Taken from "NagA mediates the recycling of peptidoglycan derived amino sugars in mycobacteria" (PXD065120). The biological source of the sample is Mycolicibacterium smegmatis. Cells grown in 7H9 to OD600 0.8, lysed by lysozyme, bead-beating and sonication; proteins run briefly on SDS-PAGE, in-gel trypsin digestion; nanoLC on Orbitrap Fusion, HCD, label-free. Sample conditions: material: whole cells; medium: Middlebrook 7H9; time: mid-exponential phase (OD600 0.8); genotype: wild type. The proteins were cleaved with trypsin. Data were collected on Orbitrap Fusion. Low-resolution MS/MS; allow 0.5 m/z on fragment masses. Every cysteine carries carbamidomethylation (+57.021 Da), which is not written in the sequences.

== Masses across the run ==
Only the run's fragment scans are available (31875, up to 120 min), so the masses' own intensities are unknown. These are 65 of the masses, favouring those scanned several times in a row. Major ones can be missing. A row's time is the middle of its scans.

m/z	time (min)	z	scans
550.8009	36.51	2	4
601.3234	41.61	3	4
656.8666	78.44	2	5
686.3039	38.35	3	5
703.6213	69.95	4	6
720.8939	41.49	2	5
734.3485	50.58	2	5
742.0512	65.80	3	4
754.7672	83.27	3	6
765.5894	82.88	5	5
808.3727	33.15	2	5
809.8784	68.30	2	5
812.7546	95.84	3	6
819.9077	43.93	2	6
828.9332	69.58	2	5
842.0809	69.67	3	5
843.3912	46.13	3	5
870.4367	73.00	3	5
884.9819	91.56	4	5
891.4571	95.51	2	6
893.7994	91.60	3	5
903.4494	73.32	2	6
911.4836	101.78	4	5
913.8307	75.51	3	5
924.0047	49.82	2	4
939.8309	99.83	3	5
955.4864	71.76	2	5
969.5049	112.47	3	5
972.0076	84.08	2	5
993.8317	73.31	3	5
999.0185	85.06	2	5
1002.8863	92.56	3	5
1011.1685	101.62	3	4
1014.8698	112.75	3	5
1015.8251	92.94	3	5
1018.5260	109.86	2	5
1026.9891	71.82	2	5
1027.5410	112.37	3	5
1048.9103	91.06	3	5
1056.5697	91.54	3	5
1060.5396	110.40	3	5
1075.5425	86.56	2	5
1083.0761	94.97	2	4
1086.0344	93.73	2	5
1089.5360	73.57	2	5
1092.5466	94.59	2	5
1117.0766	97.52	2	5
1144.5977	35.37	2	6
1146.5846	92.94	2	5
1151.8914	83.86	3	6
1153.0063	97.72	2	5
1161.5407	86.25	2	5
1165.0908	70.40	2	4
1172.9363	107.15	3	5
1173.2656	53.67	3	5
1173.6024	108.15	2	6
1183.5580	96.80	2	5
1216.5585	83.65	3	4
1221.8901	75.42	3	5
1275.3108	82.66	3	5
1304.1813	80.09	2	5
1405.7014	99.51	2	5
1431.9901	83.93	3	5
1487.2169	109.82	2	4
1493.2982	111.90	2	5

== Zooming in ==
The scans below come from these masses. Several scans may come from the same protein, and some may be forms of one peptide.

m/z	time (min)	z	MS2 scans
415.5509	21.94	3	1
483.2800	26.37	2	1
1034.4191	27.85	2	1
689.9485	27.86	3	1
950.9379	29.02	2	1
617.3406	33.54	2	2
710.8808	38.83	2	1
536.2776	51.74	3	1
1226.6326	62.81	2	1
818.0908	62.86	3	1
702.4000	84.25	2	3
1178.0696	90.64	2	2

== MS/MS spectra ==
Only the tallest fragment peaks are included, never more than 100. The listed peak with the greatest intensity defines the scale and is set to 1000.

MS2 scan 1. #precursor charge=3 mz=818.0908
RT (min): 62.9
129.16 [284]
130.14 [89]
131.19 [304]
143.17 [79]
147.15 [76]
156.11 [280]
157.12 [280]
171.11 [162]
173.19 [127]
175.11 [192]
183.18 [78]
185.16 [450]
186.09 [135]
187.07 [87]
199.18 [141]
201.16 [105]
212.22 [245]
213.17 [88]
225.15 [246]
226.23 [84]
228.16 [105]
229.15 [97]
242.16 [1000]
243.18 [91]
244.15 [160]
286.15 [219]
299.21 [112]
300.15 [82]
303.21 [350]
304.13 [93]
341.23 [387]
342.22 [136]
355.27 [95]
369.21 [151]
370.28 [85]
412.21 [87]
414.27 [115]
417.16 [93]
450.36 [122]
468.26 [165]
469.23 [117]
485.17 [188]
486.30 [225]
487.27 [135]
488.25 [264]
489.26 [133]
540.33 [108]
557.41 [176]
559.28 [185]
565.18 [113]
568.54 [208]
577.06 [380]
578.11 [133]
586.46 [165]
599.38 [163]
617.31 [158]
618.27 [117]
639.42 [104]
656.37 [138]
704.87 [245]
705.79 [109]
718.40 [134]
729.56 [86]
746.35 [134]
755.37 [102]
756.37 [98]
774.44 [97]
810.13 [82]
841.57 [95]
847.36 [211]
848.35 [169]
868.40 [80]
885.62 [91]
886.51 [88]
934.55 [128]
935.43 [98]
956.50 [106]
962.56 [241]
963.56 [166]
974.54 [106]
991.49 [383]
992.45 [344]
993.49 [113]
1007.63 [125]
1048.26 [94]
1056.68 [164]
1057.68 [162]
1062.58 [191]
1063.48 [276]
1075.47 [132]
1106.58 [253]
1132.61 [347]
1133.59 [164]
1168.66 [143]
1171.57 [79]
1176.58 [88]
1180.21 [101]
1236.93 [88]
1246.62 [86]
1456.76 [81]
Ions assigned: y1 at 175.11 | y2 at 303.21 | y3 at 489.26 | y5 at 718.40 | y6 at 847.36 | y8 at 1075.47 | y9 at 1132.61 | y12 at 1456.76 | y15++ at 885.62 | y19++ at 1056.68 | b2 at 242.16 | b3 at 341.23 | y2-NH3 at 286.15 | y2-H2O++ at 143.17 | b2-NH3 at 225.15 | a6 at 540.33 | b9 or b17++ at 868.40 | y7 or y17-H2O++ at 962.56 | y9 isotope at 1133.59
Ranking:
1) LQVVAGDKGQPNLGLDEQTWQR [98%]

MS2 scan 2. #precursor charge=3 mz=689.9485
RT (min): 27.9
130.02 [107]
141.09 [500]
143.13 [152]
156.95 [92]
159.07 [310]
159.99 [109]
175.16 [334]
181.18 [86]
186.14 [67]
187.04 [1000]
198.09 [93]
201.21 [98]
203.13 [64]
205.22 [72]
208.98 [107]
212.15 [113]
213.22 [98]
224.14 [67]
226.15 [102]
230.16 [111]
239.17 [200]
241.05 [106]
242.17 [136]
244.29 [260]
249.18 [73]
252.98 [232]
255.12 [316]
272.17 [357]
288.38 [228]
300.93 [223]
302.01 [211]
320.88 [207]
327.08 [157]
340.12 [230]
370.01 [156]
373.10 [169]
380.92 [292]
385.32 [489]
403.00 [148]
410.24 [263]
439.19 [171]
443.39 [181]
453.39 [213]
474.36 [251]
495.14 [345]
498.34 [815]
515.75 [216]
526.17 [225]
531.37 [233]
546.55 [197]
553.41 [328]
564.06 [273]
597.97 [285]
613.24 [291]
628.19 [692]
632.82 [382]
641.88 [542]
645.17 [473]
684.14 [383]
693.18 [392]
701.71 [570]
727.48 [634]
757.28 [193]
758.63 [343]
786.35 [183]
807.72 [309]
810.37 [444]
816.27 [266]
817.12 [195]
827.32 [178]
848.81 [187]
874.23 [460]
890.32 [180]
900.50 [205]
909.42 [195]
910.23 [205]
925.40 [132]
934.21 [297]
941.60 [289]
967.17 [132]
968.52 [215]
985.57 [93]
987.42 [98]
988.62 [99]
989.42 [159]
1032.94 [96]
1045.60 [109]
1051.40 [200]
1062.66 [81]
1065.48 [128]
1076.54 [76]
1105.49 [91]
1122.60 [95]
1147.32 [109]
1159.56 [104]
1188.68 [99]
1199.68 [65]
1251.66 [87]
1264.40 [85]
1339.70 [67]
Ions assigned: y1 at 175.16 | y2 at 272.17 | y3 at 385.32 | y4 at 498.34 | y7 at 727.48 | y9 at 989.42 | y9++ at 495.14 | y10++ at 564.06 | y17++ at 941.60 | y17+++ at 628.19 | b2 at 187.04 | b4 at 373.10 | b8 at 827.32 | b11++ at 597.97 | y2-NH3 at 255.12 | b10-H2O++ at 531.37 | a2 at 159.07 | a3 at 230.16 | prec-H2O+++ at 684.14
Ranking:
1) ADADDDHSDHDM(ox)GGDIIPR [99%]

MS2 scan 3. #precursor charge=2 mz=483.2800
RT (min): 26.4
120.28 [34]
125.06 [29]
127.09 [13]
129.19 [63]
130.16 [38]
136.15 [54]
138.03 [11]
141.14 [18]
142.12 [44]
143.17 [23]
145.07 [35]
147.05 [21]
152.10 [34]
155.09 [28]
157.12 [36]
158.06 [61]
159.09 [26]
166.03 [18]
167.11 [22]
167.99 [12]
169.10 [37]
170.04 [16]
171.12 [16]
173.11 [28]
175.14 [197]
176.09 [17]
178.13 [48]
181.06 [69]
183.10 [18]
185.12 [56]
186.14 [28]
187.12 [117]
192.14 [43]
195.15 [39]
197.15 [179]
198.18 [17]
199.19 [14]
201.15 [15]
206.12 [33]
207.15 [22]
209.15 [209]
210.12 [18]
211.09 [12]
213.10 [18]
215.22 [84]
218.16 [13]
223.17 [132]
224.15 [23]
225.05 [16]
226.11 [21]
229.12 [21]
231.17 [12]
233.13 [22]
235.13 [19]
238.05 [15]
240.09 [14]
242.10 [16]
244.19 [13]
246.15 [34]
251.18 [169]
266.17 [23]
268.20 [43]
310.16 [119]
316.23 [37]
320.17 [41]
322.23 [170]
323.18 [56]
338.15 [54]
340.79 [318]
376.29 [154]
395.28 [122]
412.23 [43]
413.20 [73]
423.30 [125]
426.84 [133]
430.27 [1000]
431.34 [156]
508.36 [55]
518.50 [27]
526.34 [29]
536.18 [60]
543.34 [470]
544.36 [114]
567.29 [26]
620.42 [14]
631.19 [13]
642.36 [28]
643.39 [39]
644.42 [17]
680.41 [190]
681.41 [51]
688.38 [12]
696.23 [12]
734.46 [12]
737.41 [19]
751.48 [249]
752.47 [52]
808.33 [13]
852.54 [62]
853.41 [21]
Ions assigned: y1 at 175.14 | y2 at 246.15 | y4 at 430.27 | y5 at 543.34 | y6 at 680.41 | y6++ at 340.79 | y7 at 751.48 | y7++ at 376.29 | y8 at 852.54 | y8++ at 426.84 | b2 at 215.22 | b4 at 423.30 | y1-H2O at 157.12 | y2-NH3 at 229.12 | y3-NH3 at 316.23 | y4-H2O at 412.23 | y4-NH3 at 413.20 | y5-NH3 at 526.34 | b2-H2O at 197.15 | b3-H2O at 268.20 | a2 at 187.12 | a4 at 395.28 | a5 at 508.36 | y4 isotope at 431.34 | y5 isotope at 544.36 | y6 isotope at 681.41 | y7 isotope at 752.47 | y8 isotope at 853.41
Ranking:
1) LTAHLPSAR [99%]

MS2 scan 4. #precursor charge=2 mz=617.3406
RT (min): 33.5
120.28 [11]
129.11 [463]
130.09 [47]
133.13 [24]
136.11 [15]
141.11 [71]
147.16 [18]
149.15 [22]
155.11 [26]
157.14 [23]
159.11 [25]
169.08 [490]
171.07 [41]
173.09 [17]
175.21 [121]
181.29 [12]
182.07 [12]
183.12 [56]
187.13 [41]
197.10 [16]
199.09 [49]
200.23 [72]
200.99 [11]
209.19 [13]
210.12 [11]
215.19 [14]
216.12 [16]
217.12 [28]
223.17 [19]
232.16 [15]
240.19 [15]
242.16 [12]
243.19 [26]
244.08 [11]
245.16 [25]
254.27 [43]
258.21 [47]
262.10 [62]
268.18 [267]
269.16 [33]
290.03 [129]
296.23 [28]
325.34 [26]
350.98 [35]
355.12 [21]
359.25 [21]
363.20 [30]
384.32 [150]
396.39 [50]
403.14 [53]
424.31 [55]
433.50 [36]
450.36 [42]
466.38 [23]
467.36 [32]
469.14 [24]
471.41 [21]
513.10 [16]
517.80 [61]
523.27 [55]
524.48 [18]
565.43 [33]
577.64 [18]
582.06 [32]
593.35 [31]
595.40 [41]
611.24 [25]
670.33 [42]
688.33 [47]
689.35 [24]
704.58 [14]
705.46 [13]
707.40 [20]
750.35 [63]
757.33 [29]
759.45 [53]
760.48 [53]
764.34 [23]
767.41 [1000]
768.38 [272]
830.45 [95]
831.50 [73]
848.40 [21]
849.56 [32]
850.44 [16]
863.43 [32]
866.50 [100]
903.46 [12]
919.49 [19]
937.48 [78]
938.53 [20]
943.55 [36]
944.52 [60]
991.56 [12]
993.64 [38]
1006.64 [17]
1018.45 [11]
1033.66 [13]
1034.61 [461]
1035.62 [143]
Ions assigned: y1 at 175.21 | y4 at 466.38 | y5 at 523.27 | y6 at 670.33 | y7 at 767.41 | y7++ at 384.32 | y8 at 866.50 | y9 at 937.48 | y10 at 1034.61 | b2 at 200.23 | b5 at 467.36 | y1-H2O at 157.14 | b2-NH3 at 183.12 | b5-NH3 at 450.36 | y9 isotope at 938.53 | y10 isotope at 1035.62
Ranking:
1) AKPAVPFGGAYR [99%]

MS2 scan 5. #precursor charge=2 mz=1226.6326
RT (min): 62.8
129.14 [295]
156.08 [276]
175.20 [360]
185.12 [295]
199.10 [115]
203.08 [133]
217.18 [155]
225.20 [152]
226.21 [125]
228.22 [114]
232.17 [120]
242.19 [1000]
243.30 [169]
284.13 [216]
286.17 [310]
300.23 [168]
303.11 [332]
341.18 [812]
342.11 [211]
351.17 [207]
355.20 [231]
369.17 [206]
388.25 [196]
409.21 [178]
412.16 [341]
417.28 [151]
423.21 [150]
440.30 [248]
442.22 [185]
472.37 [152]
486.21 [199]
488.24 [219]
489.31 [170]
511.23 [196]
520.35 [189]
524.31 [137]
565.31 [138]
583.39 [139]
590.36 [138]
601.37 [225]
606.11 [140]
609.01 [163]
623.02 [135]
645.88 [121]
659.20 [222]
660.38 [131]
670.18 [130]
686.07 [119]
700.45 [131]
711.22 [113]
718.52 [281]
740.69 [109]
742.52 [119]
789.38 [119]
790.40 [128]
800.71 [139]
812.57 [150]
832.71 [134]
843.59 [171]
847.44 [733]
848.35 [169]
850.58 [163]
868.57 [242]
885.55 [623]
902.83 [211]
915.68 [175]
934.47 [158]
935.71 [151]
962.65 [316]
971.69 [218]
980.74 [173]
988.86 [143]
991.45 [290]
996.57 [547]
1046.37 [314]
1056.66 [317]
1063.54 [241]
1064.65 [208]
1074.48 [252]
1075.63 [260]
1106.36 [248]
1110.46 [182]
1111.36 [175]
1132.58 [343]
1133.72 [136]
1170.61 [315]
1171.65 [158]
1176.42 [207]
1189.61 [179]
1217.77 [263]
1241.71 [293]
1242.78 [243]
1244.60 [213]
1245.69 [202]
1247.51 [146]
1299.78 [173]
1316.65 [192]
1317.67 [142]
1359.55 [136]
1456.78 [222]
The same neutral mass as scan 1, at another charge and at about the same time. The peaks in common include that scan's y2, y3, y5, y6, y9, y12, y15++ and y19++.
Ions assigned: y1 at 175.20 | y2 at 303.11 | y3 at 489.31 | y4 at 590.36 | y5 at 718.52 | y6 at 847.44 | y9 at 1132.58 | y10 at 1245.69 | y12 at 1456.78 | y15++ at 885.55 | y17++ at 971.69 | y19++ at 1056.66 | b2 at 242.19 | b3 at 341.18 | b4 at 440.30 | b5 at 511.23 | b9 at 868.57 | b10 at 996.57 | y2-NH3 at 286.17 | b2-NH3 at 225.20 | b4-NH3 at 423.21 | b9-H2O at 850.58 | b12-H2O at 1189.61 | y7 or y17-H2O++ at 962.65 | y8 or b11-H2O at 1075.63 | prec-H2O++ at 1217.77 | y6 isotope at 848.35 | y9 isotope at 1133.72
Ranking:
1) LQVVAGDKGQPNLGLDEQTWQR [99%]

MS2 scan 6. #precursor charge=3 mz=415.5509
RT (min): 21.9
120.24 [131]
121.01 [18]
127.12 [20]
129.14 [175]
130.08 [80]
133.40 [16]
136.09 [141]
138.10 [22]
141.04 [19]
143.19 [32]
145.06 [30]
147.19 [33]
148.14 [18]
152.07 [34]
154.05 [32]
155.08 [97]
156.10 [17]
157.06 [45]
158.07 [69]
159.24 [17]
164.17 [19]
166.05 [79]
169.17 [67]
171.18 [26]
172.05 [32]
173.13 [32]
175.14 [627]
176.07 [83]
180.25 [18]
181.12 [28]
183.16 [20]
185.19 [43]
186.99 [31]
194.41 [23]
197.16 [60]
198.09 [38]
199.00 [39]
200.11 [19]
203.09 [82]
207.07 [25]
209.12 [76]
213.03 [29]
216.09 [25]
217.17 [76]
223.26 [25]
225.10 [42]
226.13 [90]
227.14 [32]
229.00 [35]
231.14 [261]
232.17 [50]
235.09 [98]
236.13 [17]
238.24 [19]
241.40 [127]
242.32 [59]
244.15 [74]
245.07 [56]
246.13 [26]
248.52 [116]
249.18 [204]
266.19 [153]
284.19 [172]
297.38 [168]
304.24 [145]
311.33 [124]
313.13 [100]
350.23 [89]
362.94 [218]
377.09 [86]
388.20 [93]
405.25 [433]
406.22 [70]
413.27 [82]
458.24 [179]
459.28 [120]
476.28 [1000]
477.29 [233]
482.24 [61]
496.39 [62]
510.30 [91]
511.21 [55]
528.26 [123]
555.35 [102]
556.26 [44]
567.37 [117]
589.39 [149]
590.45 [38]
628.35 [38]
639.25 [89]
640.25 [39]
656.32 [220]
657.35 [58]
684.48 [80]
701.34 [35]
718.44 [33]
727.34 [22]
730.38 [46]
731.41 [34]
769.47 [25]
Ions assigned: y1 at 175.14 | y2 at 304.24 | y3 at 405.25 | y3++ at 203.09 | y4 at 476.28 | y5 at 589.39 | y6 at 718.44 | b2 at 266.19 | b3 at 413.27 | b5 at 656.32 | b6 at 769.47 | y3-NH3 at 388.20 | y4-H2O at 458.24 | b2-NH3 at 249.18 | b4-NH3 at 510.30 | immonium F at 120.24 | y3 isotope at 406.22 | y4 isotope at 477.29 | y5 isotope at 590.45 | b5 isotope at 657.35
Ranking:
1) KHFNELATER [99%]

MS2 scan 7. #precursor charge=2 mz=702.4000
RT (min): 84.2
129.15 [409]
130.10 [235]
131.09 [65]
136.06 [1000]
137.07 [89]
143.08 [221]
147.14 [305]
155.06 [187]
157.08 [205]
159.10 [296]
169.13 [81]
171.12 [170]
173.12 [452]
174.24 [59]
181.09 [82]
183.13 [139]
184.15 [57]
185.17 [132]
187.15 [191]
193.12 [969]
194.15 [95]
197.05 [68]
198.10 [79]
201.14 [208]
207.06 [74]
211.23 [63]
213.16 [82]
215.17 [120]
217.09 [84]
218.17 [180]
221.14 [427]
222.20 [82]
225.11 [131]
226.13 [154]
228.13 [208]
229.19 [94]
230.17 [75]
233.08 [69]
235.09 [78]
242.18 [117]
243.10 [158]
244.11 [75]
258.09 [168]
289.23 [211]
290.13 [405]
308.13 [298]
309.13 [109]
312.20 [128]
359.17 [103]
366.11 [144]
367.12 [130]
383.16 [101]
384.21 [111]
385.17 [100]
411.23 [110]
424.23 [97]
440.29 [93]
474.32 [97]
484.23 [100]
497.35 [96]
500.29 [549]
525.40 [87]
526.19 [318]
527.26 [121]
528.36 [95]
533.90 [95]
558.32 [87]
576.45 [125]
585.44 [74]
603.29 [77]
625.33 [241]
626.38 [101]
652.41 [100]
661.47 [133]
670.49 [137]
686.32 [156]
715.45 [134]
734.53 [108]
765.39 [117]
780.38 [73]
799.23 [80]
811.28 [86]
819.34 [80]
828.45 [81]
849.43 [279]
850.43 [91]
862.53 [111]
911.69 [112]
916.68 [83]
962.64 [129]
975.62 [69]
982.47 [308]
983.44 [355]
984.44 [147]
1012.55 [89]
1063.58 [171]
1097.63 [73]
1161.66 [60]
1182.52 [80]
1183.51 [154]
Ions assigned: y1 at 147.14 | y4 at 474.32 | y6 at 734.53 | y7 at 862.53 | y8 at 975.62 | y10 at 1161.66 | b2 at 243.10 | b6 at 670.49 | y1-H2O at 129.15 | y2-H2O at 242.18 | b2-H2O at 225.11 | b2-NH3 at 226.13 | b3-H2O at 312.20 | b4-H2O at 411.23 | b5-NH3 at 525.40 | b6-H2O at 652.41 | b7-H2O at 799.23 | a2 at 215.17
Ranking:
1) QNSVLQM(ox)LTLLK [90%]

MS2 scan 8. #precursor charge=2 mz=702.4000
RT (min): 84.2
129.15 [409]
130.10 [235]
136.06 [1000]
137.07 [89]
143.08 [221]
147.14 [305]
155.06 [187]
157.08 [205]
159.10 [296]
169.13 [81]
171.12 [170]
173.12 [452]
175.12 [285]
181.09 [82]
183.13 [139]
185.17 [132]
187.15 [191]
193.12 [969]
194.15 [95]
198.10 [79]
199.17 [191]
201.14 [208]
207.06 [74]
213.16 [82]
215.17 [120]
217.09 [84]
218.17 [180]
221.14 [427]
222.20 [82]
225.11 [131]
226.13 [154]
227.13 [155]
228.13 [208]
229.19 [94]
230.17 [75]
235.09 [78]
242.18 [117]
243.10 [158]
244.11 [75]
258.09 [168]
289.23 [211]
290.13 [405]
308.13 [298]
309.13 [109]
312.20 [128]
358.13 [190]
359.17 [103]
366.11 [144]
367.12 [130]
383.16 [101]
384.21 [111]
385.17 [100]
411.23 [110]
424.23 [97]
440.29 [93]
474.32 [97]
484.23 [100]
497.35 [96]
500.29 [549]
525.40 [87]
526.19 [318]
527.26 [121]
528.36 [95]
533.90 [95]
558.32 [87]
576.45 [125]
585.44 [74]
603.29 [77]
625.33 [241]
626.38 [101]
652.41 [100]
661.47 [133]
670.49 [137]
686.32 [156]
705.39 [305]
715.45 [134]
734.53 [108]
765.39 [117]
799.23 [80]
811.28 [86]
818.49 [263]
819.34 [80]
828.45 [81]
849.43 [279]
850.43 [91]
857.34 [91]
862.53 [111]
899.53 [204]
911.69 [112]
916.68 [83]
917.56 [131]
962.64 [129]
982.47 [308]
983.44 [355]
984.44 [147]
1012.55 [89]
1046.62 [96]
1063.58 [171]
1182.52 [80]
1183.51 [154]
The same precursor as scan 7 and at about the same time. Recurring here: that scan's b2, b6, y1, y4, y6 and y7.
Ions assigned: y1 at 147.14 | y4 at 474.32 | y6 at 734.53 | y7 at 862.53 | b2 at 243.10 | b6 at 670.49 | y1-H2O at 129.15 | y2-H2O at 242.18 | b2-H2O at 225.11 | b2-NH3 at 226.13 | b3-H2O at 312.20 | b4-H2O at 411.23 | b5-NH3 at 525.40 | b6-H2O at 652.41 | b7-H2O at 799.23 | a2 at 215.17
Ranking:
1) QNSVLQM(ox)LTLLK [80%]
2) LLMEVLGTSATLR [5%]
Different peptides fit this precursor.

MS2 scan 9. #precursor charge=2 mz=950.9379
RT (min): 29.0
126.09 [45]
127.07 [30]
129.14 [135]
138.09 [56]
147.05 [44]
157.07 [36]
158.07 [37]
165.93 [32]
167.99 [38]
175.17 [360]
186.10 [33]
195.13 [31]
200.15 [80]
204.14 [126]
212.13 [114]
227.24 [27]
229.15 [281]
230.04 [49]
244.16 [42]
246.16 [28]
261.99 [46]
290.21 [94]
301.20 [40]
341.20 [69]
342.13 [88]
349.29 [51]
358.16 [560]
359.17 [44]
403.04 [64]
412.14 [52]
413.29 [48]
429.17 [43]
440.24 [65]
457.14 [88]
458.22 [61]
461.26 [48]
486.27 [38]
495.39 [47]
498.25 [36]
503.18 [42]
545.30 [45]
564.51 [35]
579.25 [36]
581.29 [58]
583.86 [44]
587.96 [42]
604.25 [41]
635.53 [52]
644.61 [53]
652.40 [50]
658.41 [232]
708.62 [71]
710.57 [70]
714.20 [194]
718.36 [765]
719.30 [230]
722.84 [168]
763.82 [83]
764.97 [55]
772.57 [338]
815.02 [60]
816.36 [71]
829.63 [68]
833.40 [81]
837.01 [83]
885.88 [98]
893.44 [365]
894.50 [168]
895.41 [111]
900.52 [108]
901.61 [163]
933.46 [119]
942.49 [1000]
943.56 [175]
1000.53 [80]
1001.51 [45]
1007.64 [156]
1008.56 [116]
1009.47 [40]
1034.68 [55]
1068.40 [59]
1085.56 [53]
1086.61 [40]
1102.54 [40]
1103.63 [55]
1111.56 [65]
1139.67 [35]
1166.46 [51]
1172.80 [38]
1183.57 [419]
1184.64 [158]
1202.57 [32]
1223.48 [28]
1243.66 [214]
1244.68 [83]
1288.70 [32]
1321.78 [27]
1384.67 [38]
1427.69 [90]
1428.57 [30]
Ions assigned: y1 at 175.17 | y4 at 581.29 | y5 at 718.36 | y6 at 833.40 | y12++ at 722.84 | y13++ at 772.57 | y14++ at 837.01 | b2 at 229.15 | b3 at 358.16 | b4 at 457.14 | b11 at 1183.57 | y1-H2O at 157.07 | y1-NH3 at 158.07 | y6-NH3 at 816.36 | y9-NH3 at 1202.57 | y12-NH3 at 1427.69 | b2-NH3 at 212.13 | b3-NH3 at 341.20 | b4-NH3 at 440.24 | b11-NH3 at 1166.46 | a4 at 429.17 | b3 isotope at 359.17 | y5 isotope at 719.30 | b11 isotope at 1184.64 | y12-NH3 isotope at 1428.57
Ranking:
1) NNEVPGATERDHGYWR [99%]

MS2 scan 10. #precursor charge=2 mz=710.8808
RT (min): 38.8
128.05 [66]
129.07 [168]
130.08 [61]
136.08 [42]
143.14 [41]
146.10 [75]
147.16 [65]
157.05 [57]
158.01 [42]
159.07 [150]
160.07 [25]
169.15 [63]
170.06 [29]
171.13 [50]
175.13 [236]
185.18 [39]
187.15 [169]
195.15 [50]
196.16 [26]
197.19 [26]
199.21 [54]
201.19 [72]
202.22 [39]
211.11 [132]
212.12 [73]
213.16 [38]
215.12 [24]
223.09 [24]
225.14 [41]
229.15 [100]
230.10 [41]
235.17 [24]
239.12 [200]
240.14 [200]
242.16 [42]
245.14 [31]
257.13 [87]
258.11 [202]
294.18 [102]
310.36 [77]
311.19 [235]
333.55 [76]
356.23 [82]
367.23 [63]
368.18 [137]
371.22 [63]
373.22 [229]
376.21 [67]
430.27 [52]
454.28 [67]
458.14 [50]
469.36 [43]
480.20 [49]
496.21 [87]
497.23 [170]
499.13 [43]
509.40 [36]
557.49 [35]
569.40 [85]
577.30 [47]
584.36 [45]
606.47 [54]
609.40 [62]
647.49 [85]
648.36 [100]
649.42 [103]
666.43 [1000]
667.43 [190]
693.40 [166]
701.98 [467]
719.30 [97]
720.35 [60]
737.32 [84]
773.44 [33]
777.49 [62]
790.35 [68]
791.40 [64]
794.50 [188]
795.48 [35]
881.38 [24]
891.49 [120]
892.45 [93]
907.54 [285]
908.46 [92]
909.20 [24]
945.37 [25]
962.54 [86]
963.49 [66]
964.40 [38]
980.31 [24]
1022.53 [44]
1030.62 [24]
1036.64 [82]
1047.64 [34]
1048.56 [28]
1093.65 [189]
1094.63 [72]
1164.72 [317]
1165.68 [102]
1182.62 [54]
Ions assigned: y1 at 175.13 | y3 at 373.22 | y5 at 569.40 | y6 at 666.43 | y7 at 794.50 | y8 at 907.54 | y9 at 1036.64 | y10 at 1093.65 | y11 at 1164.72 | b2 at 257.13 | y2-H2O at 258.11 | y3-NH3 at 356.23 | y6-H2O at 648.36 | y6-NH3 at 649.42 | y7-NH3 at 777.49 | b2-H2O at 239.12 | b2-NH3 at 240.14 | b3-NH3 at 311.19 | b4-H2O at 367.23 | b4-NH3 at 368.18 | b5-H2O at 496.21 | b5-NH3 at 497.23 | b6-H2O at 609.40 | b7-H2O at 737.32 | b10-H2O at 1030.62 | a2 at 229.15 | prec-H2O++ at 701.98 | y6 isotope at 667.43 | y7 isotope at 795.48 | y8 isotope at 908.46 | y10 isotope at 1094.63 | y11 isotope at 1165.68
Ranking:
1) QQAGELQPPVPTR [99%]

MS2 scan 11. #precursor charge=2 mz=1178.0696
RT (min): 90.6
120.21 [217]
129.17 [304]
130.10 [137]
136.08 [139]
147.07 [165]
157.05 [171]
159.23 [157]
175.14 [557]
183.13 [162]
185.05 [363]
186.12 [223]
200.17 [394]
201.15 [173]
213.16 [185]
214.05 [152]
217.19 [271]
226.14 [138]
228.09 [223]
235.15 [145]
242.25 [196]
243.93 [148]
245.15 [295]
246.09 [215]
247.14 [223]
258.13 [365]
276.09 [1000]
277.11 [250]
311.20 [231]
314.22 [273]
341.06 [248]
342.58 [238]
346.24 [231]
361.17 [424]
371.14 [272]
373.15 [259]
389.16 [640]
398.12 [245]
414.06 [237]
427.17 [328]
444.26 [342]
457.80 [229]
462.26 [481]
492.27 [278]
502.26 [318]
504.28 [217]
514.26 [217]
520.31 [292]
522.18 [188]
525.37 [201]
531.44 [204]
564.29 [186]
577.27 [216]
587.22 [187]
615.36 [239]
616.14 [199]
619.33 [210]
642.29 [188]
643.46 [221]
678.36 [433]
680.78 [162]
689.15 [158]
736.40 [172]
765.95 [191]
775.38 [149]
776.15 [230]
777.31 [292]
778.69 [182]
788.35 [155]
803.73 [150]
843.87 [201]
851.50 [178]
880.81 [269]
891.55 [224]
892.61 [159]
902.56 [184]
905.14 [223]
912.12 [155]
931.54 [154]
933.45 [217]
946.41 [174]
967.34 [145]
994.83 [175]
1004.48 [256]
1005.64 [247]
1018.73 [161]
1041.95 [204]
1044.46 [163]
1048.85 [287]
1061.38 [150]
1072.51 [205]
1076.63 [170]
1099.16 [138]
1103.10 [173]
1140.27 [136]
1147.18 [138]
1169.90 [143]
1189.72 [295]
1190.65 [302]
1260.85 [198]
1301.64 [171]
Ions assigned: y1 at 175.14 | y3 at 361.17 | y4 at 462.26 | y5 at 577.27 | y6 at 678.36 | y7 at 777.31 | y8 at 891.55 | y9 at 1004.48 | y11 at 1189.72 | b3 at 276.09 | b4 at 389.16 | b5 at 520.31 | b6 at 619.33 | y2-NH3 at 245.15 | y4-H2O at 444.26 | b3-H2O at 258.13 | b4-H2O at 371.14 | b5-H2O at 502.26 | a5 at 492.27 | immonium Y at 136.08 | y8 isotope at 892.61
Ranking:
1) SGMIMVDPTYAGQLNVTDTVSR [99%]

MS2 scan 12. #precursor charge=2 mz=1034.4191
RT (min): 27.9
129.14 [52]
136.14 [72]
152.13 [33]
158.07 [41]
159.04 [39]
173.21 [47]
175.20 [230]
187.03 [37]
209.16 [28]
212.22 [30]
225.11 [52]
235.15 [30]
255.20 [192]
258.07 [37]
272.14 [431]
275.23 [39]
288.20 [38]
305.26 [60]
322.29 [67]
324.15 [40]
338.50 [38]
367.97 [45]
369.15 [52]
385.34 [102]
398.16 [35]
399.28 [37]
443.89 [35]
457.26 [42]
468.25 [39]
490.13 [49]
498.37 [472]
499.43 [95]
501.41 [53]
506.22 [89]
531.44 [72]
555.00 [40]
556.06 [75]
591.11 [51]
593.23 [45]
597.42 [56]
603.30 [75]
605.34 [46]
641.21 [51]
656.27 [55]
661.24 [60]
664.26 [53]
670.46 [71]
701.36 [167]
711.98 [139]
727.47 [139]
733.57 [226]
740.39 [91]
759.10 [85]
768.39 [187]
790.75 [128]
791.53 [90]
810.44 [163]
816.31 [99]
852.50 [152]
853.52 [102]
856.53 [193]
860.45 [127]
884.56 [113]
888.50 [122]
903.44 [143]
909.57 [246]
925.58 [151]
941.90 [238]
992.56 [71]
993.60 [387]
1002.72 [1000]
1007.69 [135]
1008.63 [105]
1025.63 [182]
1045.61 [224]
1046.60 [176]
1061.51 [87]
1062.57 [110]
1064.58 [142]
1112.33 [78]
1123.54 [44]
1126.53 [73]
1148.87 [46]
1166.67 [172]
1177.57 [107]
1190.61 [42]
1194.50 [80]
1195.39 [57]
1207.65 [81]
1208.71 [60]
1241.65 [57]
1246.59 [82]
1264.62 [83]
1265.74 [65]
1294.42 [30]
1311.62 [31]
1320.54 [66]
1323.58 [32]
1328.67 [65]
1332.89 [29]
The same neutral mass as scan 2, at another charge and at about the same time. The peaks in common include scan 2's b2, y1, y2, y3, y4 and y7.
Ions assigned: y1 at 175.20 | y2 at 272.14 | y3 at 385.34 | y4 at 498.37 | y6 at 670.46 | y7 at 727.47 | y10 at 1126.53 | y11 at 1241.65 | y12 at 1328.67 | y13++ at 733.57 | b2 at 187.03 | b3 at 258.07 | b6 at 603.30 | b7 at 740.39 | b11 at 1194.50 | y1-NH3 at 158.07 | y2-NH3 at 255.20 | y8-H2O at 856.53 | y12-NH3 at 1311.62 | b10-H2O at 1061.51 | b12-H2O at 1323.58 | prec-H2O++ at 1025.63 | y4 isotope at 499.43 | b11 isotope at 1195.39
Ranking:
1) ADADDDHSDHDM(ox)GGDIIPR [99%]

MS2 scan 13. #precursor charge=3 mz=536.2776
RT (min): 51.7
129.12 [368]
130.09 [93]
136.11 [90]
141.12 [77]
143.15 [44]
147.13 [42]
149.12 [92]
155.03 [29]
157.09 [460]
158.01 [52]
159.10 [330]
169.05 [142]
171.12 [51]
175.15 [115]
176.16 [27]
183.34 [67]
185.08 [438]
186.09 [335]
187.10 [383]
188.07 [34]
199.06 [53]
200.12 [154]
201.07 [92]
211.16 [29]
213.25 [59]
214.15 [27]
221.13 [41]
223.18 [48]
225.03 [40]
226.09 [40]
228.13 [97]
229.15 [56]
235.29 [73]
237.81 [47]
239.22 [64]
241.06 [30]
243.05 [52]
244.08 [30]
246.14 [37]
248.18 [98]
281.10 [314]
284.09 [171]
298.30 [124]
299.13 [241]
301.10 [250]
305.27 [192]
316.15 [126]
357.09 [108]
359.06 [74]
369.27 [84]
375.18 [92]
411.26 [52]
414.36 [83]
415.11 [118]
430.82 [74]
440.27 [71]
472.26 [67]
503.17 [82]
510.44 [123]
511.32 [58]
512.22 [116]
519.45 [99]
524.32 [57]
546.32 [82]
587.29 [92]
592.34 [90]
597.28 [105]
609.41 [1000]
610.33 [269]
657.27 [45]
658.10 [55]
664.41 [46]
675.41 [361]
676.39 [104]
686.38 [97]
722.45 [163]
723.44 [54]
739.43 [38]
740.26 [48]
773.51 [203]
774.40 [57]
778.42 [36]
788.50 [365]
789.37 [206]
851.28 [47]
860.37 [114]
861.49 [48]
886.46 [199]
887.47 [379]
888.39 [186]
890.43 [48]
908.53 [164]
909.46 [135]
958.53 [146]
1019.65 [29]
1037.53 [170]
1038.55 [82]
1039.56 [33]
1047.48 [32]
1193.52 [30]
Ions assigned: y1 at 175.15 | y3 at 375.18 | y4 at 512.22 | y5 at 609.41 | y5++ at 305.27 | y6 at 722.45 | y8 at 908.53 | y9 at 1037.53 | y9++ at 519.45 | y11++ at 597.28 | b2 at 187.10 | b3 at 301.10 | b4 at 414.36 | y1-H2O at 157.09 | y5-NH3 at 592.34 | y9-H2O++ at 510.44 | b2-H2O at 169.05 | b3-NH3 at 284.09 | a2 at 159.10 | y5 isotope at 610.33 | y6 isotope at 723.44 | y9 isotope at 1038.55
Ranking:
1) DANIGVEGEIPHVTR [99%]

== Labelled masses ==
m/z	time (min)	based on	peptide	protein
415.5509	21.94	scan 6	KHFNELATER	mps2
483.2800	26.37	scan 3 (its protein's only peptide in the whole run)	LTAHLPSAR	nucS (rests on one peptide)
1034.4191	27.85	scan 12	ADADDDHSDHDM(ox)GGDIIPR	glgC
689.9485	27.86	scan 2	ADADDDHSDHDM(ox)GGDIIPR	glgC
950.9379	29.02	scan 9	NNEVPGATERDHGYWR	glgC
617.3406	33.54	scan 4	AKPAVPFGGAYR	glgC
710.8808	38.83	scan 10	QQAGELQPPVPTR	mps2
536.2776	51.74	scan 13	DANIGVEGEIPHVTR	mps2
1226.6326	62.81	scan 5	LQVVAGDKGQPNLGLDEQTWQR	mps2
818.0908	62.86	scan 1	LQVVAGDKGQPNLGLDEQTWQR	mps2
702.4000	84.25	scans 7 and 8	QNSVLQM(ox)LTLLK	mps2
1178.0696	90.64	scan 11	SGMIMVDPTYAGQLNVTDTVSR	mps2

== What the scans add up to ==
- Scans 1, 5, 6, 7, 10, 11 and 13: 6 peptides of Linear gramicidin synthetase subunit D (mps2, Q3L891). These scans cover residues 2209-2240, 2354-2375, 2490-2514 and 2529-2543 of its 2559 residues. Scan 8 may belong here too.
- Scans 2, 4, 9 and 12: 3 peptides of Glucose-1-phosphate adenylyltransferase (glgC, A0R2E1). These scans cover residues 28-39, 214-232 and 246-261 of its 404 residues.